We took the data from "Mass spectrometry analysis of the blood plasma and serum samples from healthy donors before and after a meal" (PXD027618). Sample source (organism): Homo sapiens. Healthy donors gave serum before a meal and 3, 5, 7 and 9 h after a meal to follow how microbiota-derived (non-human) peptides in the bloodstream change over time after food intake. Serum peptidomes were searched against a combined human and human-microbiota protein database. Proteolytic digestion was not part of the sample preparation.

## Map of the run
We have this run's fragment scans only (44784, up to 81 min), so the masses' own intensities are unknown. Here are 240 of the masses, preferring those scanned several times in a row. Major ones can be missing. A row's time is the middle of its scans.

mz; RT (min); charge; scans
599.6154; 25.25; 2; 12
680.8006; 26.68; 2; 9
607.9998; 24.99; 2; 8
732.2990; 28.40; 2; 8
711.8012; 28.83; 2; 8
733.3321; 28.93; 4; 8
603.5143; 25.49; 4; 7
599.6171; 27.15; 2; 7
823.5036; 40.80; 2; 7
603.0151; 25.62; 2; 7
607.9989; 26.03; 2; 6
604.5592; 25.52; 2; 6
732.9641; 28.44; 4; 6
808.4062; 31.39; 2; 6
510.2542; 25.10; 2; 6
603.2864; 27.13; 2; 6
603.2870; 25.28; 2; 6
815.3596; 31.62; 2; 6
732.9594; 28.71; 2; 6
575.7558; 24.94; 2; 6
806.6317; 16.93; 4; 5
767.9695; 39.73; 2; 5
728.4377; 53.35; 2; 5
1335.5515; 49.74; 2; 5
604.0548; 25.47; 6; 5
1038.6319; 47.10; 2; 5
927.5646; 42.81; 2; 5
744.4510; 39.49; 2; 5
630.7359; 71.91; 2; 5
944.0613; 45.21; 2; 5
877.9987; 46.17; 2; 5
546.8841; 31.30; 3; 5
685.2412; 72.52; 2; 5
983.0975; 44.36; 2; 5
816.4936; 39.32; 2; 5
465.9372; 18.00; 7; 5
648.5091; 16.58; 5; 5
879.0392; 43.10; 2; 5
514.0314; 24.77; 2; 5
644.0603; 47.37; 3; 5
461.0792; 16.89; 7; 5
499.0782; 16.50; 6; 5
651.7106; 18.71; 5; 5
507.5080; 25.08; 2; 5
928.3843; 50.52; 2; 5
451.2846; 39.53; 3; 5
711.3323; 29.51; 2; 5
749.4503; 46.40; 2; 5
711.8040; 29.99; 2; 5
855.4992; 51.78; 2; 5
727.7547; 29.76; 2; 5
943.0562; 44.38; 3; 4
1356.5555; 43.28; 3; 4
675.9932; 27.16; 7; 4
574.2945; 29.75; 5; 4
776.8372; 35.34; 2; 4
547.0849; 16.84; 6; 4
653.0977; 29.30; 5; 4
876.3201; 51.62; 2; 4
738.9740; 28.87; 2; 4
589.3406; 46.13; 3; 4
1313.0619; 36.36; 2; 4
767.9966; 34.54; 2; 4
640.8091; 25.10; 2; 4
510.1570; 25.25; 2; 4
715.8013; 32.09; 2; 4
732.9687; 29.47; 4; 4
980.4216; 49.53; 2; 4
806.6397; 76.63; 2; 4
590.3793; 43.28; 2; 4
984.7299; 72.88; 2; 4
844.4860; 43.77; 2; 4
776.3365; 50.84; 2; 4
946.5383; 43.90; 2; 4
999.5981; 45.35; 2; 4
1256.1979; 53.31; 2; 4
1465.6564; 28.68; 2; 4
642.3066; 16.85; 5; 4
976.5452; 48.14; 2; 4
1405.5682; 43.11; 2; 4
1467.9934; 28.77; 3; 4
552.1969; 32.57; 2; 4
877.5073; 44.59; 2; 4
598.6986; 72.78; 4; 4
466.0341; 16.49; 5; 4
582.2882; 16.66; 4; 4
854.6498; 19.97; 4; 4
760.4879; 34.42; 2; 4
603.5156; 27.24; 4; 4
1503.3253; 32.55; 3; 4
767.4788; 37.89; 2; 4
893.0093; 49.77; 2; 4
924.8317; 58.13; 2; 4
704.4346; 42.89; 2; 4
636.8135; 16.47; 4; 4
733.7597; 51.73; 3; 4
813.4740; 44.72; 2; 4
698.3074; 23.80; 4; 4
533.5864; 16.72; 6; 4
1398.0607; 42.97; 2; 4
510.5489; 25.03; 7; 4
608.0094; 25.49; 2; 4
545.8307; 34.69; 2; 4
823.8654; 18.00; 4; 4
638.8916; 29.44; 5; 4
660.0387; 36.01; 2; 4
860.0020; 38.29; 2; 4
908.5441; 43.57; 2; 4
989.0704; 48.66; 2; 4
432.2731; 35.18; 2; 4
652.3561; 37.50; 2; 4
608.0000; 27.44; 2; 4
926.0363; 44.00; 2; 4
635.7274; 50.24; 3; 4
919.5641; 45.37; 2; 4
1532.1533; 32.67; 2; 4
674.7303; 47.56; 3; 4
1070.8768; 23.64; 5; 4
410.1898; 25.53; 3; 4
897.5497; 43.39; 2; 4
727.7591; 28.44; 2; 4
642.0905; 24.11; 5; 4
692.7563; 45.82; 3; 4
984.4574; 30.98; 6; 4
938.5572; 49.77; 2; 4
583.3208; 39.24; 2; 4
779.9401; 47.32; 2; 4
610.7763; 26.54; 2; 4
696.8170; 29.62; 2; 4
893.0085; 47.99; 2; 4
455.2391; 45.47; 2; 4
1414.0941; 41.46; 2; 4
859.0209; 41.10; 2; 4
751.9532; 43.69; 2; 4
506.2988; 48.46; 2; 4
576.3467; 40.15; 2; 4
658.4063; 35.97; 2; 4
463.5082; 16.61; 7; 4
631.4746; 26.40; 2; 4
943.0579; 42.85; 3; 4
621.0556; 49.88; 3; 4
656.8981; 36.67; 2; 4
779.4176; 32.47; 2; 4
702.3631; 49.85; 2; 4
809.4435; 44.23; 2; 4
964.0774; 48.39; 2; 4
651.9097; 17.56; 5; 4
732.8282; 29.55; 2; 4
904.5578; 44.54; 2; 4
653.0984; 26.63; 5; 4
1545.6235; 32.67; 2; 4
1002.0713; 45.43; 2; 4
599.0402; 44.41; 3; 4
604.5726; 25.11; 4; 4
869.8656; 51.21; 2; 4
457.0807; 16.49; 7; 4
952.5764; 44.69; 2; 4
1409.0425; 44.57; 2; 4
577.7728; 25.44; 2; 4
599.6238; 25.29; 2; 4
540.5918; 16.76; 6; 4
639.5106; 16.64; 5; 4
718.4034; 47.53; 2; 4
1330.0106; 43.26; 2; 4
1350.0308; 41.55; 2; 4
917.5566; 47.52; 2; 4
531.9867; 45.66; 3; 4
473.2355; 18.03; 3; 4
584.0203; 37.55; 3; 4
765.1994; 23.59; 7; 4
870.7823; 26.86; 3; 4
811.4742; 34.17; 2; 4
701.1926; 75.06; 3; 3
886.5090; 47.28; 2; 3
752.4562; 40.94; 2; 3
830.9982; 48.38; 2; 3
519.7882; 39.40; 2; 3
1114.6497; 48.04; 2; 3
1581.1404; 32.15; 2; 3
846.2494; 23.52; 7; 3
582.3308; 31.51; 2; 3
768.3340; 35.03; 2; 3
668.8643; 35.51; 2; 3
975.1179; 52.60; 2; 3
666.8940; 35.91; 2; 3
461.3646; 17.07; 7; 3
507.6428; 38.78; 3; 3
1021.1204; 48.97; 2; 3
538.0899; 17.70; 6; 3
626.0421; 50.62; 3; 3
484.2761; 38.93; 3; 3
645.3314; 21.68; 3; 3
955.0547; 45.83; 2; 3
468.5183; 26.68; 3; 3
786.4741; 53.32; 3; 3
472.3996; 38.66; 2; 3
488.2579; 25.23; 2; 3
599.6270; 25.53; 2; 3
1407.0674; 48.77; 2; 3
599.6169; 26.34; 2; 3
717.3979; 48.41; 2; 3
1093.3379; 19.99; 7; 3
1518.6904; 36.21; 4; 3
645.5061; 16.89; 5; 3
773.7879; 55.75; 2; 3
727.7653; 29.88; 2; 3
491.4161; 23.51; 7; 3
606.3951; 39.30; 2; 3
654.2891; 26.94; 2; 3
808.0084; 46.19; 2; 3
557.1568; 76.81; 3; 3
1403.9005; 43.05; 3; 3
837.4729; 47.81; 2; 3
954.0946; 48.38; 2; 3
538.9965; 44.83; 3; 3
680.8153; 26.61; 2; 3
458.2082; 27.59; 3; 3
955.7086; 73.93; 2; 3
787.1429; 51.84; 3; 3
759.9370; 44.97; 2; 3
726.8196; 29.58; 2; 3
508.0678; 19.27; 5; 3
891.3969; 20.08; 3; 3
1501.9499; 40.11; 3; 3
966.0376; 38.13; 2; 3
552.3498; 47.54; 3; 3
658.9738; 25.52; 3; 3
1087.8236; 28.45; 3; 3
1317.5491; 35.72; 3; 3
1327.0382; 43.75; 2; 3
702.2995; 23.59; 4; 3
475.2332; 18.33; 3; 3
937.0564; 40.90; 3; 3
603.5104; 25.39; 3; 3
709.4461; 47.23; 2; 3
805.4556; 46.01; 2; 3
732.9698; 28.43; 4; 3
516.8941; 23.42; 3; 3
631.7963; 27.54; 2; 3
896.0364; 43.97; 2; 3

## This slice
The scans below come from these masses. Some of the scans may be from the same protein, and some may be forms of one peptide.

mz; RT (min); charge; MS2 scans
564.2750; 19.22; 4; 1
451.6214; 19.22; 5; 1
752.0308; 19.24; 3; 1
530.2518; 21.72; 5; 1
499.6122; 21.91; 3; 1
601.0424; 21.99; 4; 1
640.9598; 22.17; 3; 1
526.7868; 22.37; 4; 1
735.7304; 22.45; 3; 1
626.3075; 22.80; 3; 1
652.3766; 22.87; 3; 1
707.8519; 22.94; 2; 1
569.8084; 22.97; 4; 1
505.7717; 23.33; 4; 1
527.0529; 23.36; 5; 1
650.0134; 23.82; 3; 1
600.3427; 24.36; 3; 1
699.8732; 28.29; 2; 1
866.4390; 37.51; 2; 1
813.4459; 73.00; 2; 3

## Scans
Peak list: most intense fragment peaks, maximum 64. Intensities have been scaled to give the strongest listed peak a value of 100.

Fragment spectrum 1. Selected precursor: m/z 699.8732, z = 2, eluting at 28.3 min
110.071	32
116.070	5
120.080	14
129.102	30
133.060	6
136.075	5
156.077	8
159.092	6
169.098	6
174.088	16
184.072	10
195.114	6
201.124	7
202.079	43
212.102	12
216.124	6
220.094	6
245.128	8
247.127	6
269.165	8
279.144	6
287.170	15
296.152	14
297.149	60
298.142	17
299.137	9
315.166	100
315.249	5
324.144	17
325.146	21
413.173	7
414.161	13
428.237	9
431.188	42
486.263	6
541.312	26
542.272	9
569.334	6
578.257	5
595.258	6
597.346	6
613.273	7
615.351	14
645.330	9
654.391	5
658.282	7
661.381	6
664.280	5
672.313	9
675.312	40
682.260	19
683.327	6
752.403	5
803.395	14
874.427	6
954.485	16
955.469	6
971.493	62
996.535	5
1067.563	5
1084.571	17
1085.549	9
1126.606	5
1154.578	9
Peak labels:
120.080 → immonium F
133.060 → y1
169.098 → int PA
174.088 → a2
184.072 → b2-H2O
201.124 → int SI
202.079 → b2
212.102 → int PN
220.094 → y2
245.128 → int PF
287.170 → a3
298.142 → b3-NH3
299.137 → int PNS
315.166 → b3
413.173 → y4-H2O
414.161 → y4-NH3
431.188 → y4
541.312 → int PAKPF
578.257 → y5
658.282 → y6-NH3
675.312 → y6
803.395 → y7
874.427 → y8
954.485 → y9-NH3
971.493 → y9
1067.563 → y10-NH3
1084.571 → y10
Leading candidate: NSILPAKPFPNSN - firm, 99%
Source protein: Lymphocyte cytosolic protein 2 (LCP2, Q13094)

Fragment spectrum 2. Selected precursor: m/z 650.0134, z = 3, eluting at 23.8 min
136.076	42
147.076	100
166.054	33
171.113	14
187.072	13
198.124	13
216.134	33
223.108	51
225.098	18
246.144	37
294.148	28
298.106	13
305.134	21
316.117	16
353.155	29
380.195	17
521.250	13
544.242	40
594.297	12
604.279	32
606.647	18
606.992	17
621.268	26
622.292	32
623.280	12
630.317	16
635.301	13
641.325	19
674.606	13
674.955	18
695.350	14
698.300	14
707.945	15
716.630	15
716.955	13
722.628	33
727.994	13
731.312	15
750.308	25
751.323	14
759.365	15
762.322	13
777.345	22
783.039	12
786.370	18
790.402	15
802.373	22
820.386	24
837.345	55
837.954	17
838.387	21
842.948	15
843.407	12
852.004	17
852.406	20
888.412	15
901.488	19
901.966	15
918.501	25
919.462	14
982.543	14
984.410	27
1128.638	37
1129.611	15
Peak labels:
147.076 → y1
225.098 → b2
246.144 → y2
353.155 → b3
521.250 → b5
594.297 → a6
604.279 → b6-H2O
622.292 → b6
802.373 → b8-H2O
820.386 → b8
842.948 → b16-H2O++
901.488 → b17++
918.501 → y8
1128.638 → y10
Leading candidate: HSQPATPTPLQSRTSIVQ - good, 90%
Source protein: PDZ and LIM domain protein 7 (PDLIM7, Q9NR12)

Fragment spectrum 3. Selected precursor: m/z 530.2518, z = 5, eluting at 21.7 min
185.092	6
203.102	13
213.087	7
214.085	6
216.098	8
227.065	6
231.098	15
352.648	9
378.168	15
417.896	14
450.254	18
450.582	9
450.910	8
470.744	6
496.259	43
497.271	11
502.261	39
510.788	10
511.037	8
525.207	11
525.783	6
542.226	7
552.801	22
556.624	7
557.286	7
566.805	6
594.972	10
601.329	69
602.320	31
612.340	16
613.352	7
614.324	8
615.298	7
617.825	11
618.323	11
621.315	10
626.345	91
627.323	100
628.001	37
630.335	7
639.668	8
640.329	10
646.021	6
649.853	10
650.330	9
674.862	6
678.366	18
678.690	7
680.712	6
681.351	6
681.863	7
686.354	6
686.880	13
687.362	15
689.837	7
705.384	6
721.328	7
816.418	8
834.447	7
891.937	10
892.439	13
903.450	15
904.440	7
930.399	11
Peak labels:
203.102 → a2
213.087 → b2-H2O
231.098 → b2
378.168 → b3
502.261 → y4
525.207 → b4
556.624 → y14+++
594.972 → y15+++
601.329 → y5
627.323 → y16+++
705.384 → y12++
816.418 → y7
834.447 → y14++
891.937 → y15++
892.439 → y15++ M+1
903.450 → y8
Leading candidate: TEFM(ox)QDPDEEHLKKSSQVPRTE - firm, 98%
Source protein: PDZ and LIM domain protein 7 (PDLIM7, Q9NR12)

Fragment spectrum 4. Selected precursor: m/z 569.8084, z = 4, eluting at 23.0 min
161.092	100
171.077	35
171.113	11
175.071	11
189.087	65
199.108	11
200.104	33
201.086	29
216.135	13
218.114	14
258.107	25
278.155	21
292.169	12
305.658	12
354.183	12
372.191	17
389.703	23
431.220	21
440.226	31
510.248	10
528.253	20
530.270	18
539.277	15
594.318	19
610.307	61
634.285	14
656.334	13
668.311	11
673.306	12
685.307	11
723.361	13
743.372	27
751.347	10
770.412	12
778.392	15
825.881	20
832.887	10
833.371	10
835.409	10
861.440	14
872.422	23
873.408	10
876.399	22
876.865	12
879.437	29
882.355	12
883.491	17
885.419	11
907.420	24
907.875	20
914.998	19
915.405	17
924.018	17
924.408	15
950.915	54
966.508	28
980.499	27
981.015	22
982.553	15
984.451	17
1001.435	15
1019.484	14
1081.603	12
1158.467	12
Peak labels:
200.104 → y2-H2O
201.086 → y2-NH3
218.114 → y2
305.658 → b5++
354.183 → b6++
389.703 → b7++
431.220 → b8-H2O++
440.226 → b8++
530.270 → b10-H2O++
539.277 → b10++
610.307 → b5
743.372 → b14-NH3++
778.392 → b7
861.440 → b8-H2O
879.437 → b8
Leading candidate: TRHSQPATPTPLQSRTSIVQA - good, 90%
Source protein: PDZ and LIM domain protein 7 (PDLIM7, Q9NR12)

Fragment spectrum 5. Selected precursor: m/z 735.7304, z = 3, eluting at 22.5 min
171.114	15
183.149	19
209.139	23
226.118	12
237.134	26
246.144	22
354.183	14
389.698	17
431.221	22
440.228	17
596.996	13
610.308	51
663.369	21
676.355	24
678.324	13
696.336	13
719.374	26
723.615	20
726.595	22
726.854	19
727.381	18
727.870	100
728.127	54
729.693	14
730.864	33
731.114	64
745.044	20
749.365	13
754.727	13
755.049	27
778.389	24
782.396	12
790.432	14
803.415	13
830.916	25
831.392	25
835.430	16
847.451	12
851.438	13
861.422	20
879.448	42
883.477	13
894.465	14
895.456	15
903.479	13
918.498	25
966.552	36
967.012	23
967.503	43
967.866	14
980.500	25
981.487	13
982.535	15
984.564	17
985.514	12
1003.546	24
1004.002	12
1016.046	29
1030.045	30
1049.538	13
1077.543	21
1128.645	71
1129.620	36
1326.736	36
Relative to scan 4, this peptide measures about 71.04 Da lighter. Shared peaks include scan 4's b5, b6++, b7, b7++, b8 and b8++.
Peak labels:
246.144 → y2
354.183 → b6++
389.698 → b7++
431.221 → b8-H2O++
440.228 → b8++
610.308 → b5
778.389 → b7
790.432 → y7
861.422 → b8-H2O
879.448 → b8
918.498 → y8
1030.045 → b19++
1077.543 → b10
1128.645 → y10
1326.736 → y12
Leading candidate: TRHSQPATPTPLQSRTSIVQ - good, 90%
Source protein: PDZ and LIM domain protein 7 (PDLIM7, Q9NR12)

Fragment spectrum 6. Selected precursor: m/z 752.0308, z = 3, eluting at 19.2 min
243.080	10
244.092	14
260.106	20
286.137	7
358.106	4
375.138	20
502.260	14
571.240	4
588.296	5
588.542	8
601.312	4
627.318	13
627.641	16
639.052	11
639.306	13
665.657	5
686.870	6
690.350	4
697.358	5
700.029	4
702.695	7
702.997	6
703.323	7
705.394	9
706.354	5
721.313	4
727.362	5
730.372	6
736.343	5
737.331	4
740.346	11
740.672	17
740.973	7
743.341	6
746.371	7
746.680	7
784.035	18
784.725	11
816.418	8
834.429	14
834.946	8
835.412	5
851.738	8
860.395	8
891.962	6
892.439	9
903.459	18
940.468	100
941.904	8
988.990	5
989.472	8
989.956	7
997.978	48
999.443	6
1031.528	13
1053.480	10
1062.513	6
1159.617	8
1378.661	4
Compared with scan 3, this peptide measures about 393.15 Da lighter. The peaks in common include scan 3's y4, y7, y8, y12++, y14++ and y16+++.
Peak labels:
243.080 → b2-NH3
244.092 → int QD
260.106 → b2
358.106 → b3-NH3
375.138 → b3
502.260 → y4
627.318 → y16+++
665.657 → y17+++
705.394 → y12++
721.313 → int PDEEHL
816.418 → y7
834.429 → y14++
891.962 → y15++
903.459 → y8
940.468 → y16++
988.990 → y17-H2O++
989.472 → y17-NH3++
997.978 → y17++
1031.528 → y9
Leading candidate: MQDPDEEHLKKSSQVPRTE - firm, 99%
Source protein: PDZ and LIM domain protein 7 (PDLIM7, Q9NR12)

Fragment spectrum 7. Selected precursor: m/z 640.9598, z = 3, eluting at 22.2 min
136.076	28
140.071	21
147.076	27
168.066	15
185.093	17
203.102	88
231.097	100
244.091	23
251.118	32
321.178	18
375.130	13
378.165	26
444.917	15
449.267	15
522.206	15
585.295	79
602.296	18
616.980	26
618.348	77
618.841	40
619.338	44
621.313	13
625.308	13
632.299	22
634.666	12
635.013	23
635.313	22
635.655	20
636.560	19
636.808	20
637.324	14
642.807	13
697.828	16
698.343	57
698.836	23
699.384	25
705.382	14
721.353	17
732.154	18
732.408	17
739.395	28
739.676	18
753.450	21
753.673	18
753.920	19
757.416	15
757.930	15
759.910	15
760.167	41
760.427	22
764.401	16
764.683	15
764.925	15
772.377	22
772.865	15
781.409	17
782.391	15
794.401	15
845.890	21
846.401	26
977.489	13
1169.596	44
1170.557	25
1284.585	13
Peak labels:
203.102 → a2
231.097 → b2
321.178 → y3
375.130 → int MQD
378.165 → b3
449.267 → y4
585.295 → y10++
642.807 → y11++
697.828 → y12-H2O++
845.890 → y14++
1169.596 → y10
1284.585 → y11
Leading candidate: TEFMQDPDEEHLKKSS - good, 90%
Source protein: PDZ and LIM domain protein 7 (PDLIM7, Q9NR12)

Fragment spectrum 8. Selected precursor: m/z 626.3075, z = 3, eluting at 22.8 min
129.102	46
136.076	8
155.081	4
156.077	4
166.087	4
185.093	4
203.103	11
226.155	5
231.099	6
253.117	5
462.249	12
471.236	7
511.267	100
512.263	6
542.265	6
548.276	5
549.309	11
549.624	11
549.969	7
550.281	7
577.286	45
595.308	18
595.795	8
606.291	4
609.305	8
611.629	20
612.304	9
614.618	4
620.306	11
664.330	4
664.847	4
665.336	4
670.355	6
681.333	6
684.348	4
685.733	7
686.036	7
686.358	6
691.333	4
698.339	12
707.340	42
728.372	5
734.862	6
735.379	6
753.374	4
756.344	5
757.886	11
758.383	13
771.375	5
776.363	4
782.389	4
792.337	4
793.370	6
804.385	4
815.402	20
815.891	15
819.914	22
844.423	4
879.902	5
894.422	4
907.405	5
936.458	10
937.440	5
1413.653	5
Peak labels:
166.087 → y1
203.103 → a2
231.099 → b2
253.117 → y2
471.236 → b7++
511.267 → y13+++
548.276 → b9++
595.308 → y11++
606.291 → y5-H2O
620.306 → prec-H2O+++
664.847 → y12-NH3++
681.333 → y6
691.333 → b12++
734.862 → b13++
757.886 → y13-NH3++
758.383 → y13-NH3++ M+1
782.389 → y7
804.385 → b14-NH3++
815.402 → y14-NH3++
936.458 → y9
Leading candidate: TEDWRPRPGTGQSRSF - firm, 99%
Source protein: PDZ and LIM domain protein 7 (PDLIM7, Q9NR12)

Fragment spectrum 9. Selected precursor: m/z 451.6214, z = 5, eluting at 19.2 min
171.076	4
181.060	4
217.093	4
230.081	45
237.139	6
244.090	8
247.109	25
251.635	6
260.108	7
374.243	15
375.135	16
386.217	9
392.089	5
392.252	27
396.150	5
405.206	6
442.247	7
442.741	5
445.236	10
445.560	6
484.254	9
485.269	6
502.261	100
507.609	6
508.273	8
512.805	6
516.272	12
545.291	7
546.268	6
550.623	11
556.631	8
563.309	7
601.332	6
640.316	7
The same neutral mass as scan 6, at another charge and at about the same time. The peaks in common include that scan's b2, b3 and y4.
Peak labels:
251.635 → y4++
260.108 → b2
375.135 → b3
396.150 → int EEH
405.206 → y3
484.254 → y4-H2O
502.261 → y4
556.631 → y14+++
601.332 → y5
Leading candidate: MQDPDEEHLKKSSQVPRTE - good, 90%
Source protein: PDZ and LIM domain protein 7 (PDLIM7, Q9NR12)

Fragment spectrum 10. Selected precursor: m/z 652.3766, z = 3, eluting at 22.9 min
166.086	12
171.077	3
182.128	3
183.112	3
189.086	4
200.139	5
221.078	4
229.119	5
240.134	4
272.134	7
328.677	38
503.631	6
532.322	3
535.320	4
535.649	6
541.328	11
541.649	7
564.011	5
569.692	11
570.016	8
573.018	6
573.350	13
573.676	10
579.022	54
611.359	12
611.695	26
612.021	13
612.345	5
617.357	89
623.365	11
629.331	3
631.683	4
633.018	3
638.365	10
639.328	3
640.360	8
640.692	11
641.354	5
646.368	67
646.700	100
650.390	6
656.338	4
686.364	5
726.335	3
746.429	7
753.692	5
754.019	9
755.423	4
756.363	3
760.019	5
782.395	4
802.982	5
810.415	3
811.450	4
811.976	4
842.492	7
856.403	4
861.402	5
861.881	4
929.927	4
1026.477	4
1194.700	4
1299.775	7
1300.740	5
Peak labels:
221.078 → y2
272.134 → b2
328.677 → b5++
541.328 → b4
639.328 → b5-NH3
646.368 → prec-H2O+++
646.700 → prec-NH3+++
650.390 → y12++
656.338 → b5
746.429 → b13-NH3++
802.982 → b14-NH3++
842.492 → y15++
1299.775 → y12
Leading candidate: RDRIDIANARAKKLIDS - good, 90%
Source protein: Synaptosomal-associated protein 23 (SNAP23, O00161)

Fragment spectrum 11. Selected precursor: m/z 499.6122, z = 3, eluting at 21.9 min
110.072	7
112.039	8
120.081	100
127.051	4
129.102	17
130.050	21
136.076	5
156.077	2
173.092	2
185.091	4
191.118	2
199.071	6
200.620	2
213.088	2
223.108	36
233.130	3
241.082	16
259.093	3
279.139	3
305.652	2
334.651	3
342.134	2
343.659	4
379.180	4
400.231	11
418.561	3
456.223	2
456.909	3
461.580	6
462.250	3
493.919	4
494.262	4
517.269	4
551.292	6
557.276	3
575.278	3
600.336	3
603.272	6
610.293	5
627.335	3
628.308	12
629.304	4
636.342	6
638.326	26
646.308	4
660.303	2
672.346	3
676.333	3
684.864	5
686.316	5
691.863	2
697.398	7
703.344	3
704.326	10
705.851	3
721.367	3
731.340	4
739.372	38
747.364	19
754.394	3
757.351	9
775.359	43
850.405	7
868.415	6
Peak labels:
120.081 → immonium F
200.620 → y4++
400.231 → y4
462.250 → y9-NH3++
600.336 → y6
627.335 → y12-H2O++
636.342 → y12++
672.346 → b6
684.864 → y13++
697.398 → y7
Leading candidate: KPPFSDKPSIPAGR - good, 90%
Source protein: Lymphocyte cytosolic protein 2 (LCP2, Q13094)

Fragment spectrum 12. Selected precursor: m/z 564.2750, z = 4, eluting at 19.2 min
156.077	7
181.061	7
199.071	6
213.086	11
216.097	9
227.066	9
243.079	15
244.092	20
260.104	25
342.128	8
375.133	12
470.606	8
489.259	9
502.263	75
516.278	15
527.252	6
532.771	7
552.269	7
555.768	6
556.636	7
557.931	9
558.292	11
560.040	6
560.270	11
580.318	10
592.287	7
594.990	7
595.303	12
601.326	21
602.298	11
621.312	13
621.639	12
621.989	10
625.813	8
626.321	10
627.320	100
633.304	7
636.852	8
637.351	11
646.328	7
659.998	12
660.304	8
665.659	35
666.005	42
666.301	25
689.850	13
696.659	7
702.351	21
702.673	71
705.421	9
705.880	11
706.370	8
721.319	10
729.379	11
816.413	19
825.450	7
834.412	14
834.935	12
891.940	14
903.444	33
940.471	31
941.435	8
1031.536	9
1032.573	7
The same neutral mass as scan 9, in a different charge state and at about the same time. Shared peaks include that scan's b2, b3, y4, y5 and y14+++.
Peak labels:
213.086 → int DP
216.097 → int SQ
243.079 → b2-NH3
244.092 → int QD
260.104 → b2
342.128 → int PDE
375.133 → b3
470.606 → y12+++
502.263 → y4
516.278 → y9++
556.636 → y14+++
580.318 → y10++
601.326 → y5
627.320 → y16+++
636.852 → y11++
637.351 → y11++ M+1
665.659 → y17+++
729.379 → y6
816.413 → y7
825.450 → y14-H2O++
891.940 → y15++
903.444 → y8
940.471 → y16++
1031.536 → y9
Leading candidate: MQDPDEEHLKKSSQVPRTE - firm, 99%
Source protein: PDZ and LIM domain protein 7 (PDLIM7, Q9NR12)

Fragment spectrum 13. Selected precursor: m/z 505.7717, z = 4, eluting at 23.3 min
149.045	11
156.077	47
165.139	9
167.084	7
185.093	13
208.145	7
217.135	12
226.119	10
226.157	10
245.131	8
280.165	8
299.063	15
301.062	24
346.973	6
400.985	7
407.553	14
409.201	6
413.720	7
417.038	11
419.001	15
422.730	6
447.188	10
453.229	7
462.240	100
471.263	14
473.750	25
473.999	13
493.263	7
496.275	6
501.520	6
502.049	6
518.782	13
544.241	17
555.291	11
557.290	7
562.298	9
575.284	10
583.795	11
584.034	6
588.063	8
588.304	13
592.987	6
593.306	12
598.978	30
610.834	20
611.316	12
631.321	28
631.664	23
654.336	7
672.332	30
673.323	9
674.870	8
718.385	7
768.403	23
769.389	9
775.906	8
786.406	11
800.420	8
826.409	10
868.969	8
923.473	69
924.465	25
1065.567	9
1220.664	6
Against scan 11, this peptide measures about 523.24 Da heavier. Recurring here: that scan's b6. Moved by the same mass, divided by the ion's charge: that scan's y4 to 923.473 (y9 here), y4++ to 462.240 (y9++ here).
Peak labels:
156.077 → y1
167.084 → int PS-H2O
185.093 → int PS
208.145 → b2-H2O
217.135 → int PF-CO
226.119 → int PAG
226.157 → b2
245.131 → int PF
407.553 → y12+++
413.720 → y8++
447.188 → int PFSD
453.229 → y9-H2O++
462.240 → y9++
473.750 → y18++++
473.999 → y18++++ M+1
501.520 → prec-NH3++++
518.782 → y10++
544.241 → int PPFSD
562.298 → y11++
575.284 → int PFSDK
598.978 → y17+++
610.834 → y12++
631.321 → y18+++
654.336 → b6-H2O
672.332 → b6
674.870 → y13++
775.906 → y15++
800.420 → b7
826.409 → y8
923.473 → y9
Leading candidate: KPPFSDKPSIPAGRSLGEH - firm, 99%
Source protein: Lymphocyte cytosolic protein 2 (LCP2, Q13094)

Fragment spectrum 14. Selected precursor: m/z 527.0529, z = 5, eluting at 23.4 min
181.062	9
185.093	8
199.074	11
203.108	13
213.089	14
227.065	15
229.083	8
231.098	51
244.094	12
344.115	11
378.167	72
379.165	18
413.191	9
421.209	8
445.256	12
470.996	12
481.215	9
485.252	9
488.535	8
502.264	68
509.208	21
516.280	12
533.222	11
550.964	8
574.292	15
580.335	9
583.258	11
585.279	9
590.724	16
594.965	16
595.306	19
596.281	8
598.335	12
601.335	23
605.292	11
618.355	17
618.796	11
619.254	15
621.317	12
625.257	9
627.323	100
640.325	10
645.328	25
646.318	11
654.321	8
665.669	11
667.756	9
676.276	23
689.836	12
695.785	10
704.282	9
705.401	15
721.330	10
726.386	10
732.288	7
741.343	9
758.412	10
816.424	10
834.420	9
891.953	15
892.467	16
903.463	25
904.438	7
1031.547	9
Against scan 3, this peptide measures about 15.99 Da lighter. The peaks in common include scan 3's b3, y4, y5, y7, y8, y15++, y15+++ and y16+++. Shifted by that mass: that scan's b4 to 509.208.
Peak labels:
203.108 → y3++
213.089 → b2-H2O
231.098 → b2
244.094 → int QD
378.167 → b3
481.215 → a4
502.264 → y4
509.208 → b4
516.280 → y9++
580.335 → y10++
594.965 → y15+++
601.335 → y5
619.254 → b5-H2O
627.323 → y16+++
665.669 → y17+++
705.401 → y12++
816.424 → y7
891.953 → y15++
903.463 → y8
1031.547 → y9
Leading candidate: TEFMQDPDEEHLKKSSQVPRTE - firm, 99%
Source protein: PDZ and LIM domain protein 7 (PDLIM7, Q9NR12)

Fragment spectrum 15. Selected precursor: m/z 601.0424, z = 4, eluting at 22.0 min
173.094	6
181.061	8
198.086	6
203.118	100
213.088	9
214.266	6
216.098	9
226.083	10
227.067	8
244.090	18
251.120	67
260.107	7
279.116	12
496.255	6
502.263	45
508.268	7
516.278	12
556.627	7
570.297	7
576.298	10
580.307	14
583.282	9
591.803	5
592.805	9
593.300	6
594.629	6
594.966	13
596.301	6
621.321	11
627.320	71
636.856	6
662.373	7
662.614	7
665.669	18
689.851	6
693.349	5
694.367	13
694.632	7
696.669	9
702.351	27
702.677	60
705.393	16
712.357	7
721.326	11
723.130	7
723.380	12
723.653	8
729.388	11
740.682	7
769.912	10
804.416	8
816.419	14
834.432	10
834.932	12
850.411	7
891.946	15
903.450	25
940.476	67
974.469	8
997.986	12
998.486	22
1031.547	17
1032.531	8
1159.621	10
Compared with scan 12, this peptide measures about 147.07 Da heavier. Shared peaks include scan 12's y9, y9++, y11++, y14+++, y15++, y16++, y16+++ and y17+++.
Peak labels:
198.086 → int SQ-H2O
213.088 → int DP
216.098 → int SQ
244.090 → int QD
251.120 → a2
260.107 → int MQ
279.116 → b2
502.263 → y4
516.278 → y9++
556.627 → y14+++
594.966 → y15+++
627.320 → y16+++
636.856 → y11++
665.669 → y17+++
705.393 → y12++
712.357 → y6-NH3
729.388 → y6
769.912 → y13++
816.419 → y7
834.432 → y14++
834.932 → y14++ M+1
891.946 → y15++
903.450 → y8
940.476 → y16++
997.986 → y17++
998.486 → y17++ M+1
1031.547 → y9
1159.621 → y10
Leading candidate: FMQDPDEEHLKKSSQVPRTE - firm, 99%
Source protein: PDZ and LIM domain protein 7 (PDLIM7, Q9NR12)

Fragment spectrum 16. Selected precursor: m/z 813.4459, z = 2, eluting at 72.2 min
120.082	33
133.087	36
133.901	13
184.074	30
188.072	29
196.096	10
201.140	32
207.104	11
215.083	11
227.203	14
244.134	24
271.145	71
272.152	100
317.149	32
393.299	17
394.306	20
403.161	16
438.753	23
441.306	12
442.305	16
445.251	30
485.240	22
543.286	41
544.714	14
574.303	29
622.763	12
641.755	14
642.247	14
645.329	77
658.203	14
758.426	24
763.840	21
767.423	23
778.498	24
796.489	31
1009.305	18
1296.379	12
Peak labels: no assignments
Leading candidate: none found

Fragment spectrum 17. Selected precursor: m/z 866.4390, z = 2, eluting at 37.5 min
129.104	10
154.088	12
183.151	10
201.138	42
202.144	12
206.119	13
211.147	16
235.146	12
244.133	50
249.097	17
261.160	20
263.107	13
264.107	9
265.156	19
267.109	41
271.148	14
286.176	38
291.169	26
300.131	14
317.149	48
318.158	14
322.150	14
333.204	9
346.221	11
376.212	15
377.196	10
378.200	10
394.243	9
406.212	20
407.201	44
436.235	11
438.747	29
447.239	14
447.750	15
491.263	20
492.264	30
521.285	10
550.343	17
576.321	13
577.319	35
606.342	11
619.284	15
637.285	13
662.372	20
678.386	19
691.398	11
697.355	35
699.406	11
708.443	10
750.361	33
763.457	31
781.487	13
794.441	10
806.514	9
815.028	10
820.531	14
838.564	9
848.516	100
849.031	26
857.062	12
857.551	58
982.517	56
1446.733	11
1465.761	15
Peak labels: no assignments
Leading candidate: no peptide assigned

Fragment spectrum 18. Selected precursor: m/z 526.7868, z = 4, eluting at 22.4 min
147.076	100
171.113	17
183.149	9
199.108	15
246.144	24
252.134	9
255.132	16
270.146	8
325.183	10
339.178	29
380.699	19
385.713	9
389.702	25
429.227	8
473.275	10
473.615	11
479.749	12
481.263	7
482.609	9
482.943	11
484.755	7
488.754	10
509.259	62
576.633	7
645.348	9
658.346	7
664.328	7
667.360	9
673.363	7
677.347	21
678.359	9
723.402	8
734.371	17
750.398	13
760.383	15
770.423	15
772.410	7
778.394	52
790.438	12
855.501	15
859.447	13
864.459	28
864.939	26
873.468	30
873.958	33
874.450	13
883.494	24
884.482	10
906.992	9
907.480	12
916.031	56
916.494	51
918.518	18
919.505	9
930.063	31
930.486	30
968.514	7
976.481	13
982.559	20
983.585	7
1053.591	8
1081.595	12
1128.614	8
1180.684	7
Against scan 5, the neutral mass is about 101.05 Da lighter. Recurring here: scan 5's y2, y7 and y8. Moved by the same mass, divided by the ion's charge: scan 5's b5 to 509.259 (b4 here), b7 to 677.347 (b6 here), b7++ to 339.178 (b6++ here), b8 to 778.394 (b7 here), b8++ to 389.702 (b7++ here).
Peak labels:
147.076 → y1
171.113 → int TP-CO
199.108 → int TP
246.144 → y2
252.134 → int PAT-H2O
255.132 → b4++
270.146 → int PAT
339.178 → b6++
380.699 → b7-H2O++
389.702 → b7++
429.227 → y4-NH3
479.749 → b9-H2O++
481.263 → a4
488.754 → b9++
509.259 → b4
677.347 → b6
750.398 → a7
760.383 → b7-H2O
770.423 → b14-H2O++
778.394 → b7
790.438 → y7
864.459 → b16-H2O++
864.939 → b16-NH3++
873.468 → b16++
918.518 → y8
976.481 → b9
Leading candidate: RHSQPATPTPLQSRTSIVQ - firm, 99%
Source protein: PDZ and LIM domain protein 7 (PDLIM7, Q9NR12)

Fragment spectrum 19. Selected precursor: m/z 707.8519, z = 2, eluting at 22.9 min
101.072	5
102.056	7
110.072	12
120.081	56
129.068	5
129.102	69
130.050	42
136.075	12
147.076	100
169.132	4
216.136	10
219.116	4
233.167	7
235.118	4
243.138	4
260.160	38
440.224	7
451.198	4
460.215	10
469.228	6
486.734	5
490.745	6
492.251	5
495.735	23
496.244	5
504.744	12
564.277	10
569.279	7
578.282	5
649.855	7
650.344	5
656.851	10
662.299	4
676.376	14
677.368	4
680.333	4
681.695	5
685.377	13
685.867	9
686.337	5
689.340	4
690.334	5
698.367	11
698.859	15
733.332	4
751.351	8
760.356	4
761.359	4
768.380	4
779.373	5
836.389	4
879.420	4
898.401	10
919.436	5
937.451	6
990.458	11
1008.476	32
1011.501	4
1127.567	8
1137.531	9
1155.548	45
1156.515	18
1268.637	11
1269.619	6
Peak labels:
101.072 → immonium Q
102.056 → a1
110.072 → immonium H
120.081 → immonium F
129.068 → y1-H2O
130.050 → b1
147.076 → y1
219.116 → int AF
235.118 → int PH
243.138 → y2-NH3
260.160 → y2
451.198 → int PHSE
460.215 → b9-H2O++
469.228 → b9++
492.251 → b4
495.735 → b10-H2O++
504.744 → b10++
569.279 → b11-H2O++
578.282 → b11++
690.334 → b6-H2O
698.859 → prec-H2O++
761.359 → b7-H2O
779.373 → b7
836.389 → b8
919.436 → b9-H2O
937.451 → b9
990.458 → b10-H2O
1008.476 → b10
1137.531 → b11-H2O
1155.548 → b11
1268.637 → b12
Leading candidate: (ac)-SKPHSEAGTAFIQ - fair, 65% / SK(ac)PHSEAGTAFIQ - speculative, 35%
Too few site-determining ions to place the modification firmly.
Source protein: Pyruvate kinase PKM (PKM, P14618)

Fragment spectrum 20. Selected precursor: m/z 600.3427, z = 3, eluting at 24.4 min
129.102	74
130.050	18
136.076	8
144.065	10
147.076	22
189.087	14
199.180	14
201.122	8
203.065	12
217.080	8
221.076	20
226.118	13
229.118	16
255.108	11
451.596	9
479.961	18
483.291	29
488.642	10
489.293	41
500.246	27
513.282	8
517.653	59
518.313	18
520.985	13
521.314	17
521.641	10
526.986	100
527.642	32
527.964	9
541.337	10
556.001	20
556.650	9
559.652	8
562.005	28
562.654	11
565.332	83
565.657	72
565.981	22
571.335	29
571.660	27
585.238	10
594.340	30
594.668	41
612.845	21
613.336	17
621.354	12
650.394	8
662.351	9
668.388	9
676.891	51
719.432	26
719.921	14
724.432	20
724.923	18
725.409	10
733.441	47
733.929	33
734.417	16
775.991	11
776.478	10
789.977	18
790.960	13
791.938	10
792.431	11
Compared with scan 10, the neutral mass is about 156.10 Da lighter. Recurring here: that scan's y2 and y12++. Shifted by that mass: that scan's b5 to 500.246 (b4 here).
Peak labels:
203.065 → y2-H2O
221.076 → y2
255.108 → b2-NH3
500.246 → b4
513.282 → b9++
562.005 → y15+++
594.340 → prec-H2O+++
594.668 → prec-NH3+++
612.845 → b11++
613.336 → b5
650.394 → y12++
668.388 → b12-NH3++
676.891 → b12++
724.432 → b13-H2O++
724.923 → b13-NH3++
733.441 → b13++
789.977 → b14++
Leading candidate: DRIDIANARAKKLIDS - good, 90%
Source protein: Synaptosomal-associated protein 23 (SNAP23, O00161)

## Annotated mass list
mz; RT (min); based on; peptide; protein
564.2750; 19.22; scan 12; MQDPDEEHLKKSSQVPRTE; PDLIM7
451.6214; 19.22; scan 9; MQDPDEEHLKKSSQVPRTE; PDLIM7
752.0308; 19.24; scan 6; MQDPDEEHLKKSSQVPRTE; PDLIM7
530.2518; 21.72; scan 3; TEFM(ox)QDPDEEHLKKSSQVPRTE; PDLIM7
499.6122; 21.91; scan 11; KPPFSDKPSIPAGR; LCP2
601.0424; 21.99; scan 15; FMQDPDEEHLKKSSQVPRTE; PDLIM7
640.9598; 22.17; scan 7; TEFMQDPDEEHLKKSS; PDLIM7
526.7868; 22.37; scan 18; RHSQPATPTPLQSRTSIVQ; PDLIM7
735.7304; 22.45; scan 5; TRHSQPATPTPLQSRTSIVQ; PDLIM7
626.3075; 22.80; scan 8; TEDWRPRPGTGQSRSF; PDLIM7
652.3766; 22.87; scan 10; RDRIDIANARAKKLIDS; SNAP23
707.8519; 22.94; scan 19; (ac)-SKPHSEAGTAFIQ (site uncertain); PKM
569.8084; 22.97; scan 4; TRHSQPATPTPLQSRTSIVQA; PDLIM7
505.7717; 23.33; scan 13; KPPFSDKPSIPAGRSLGEH; LCP2
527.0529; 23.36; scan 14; TEFMQDPDEEHLKKSSQVPRTE; PDLIM7
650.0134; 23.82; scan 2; HSQPATPTPLQSRTSIVQ; PDLIM7
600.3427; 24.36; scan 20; DRIDIANARAKKLIDS; SNAP23
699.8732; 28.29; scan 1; NSILPAKPFPNSN; LCP2
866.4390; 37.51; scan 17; no label; -
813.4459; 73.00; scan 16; no label; -

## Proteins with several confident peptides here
- Scans 1, 11 and 13: 3 peptides of Lymphocyte cytosolic protein 2 (LCP2, Q13094). These scans cover residues 158-170 and 260-278 of its 533 residues.
- Scans 2, 3, 4, 5, 6, 7, 8, 9, 12, 14, 15 and 18: 9 peptides of PDZ and LIM domain protein 7 (PDLIM7, Q9NR12). These scans cover residues 152-167, 176-197 and 244-264 of its 457 residues.
- Scans 10 and 20: 2 peptides of Synaptosomal-associated protein 23 (SNAP23, O00161). These scans cover residues 195-211 of its 211 residues.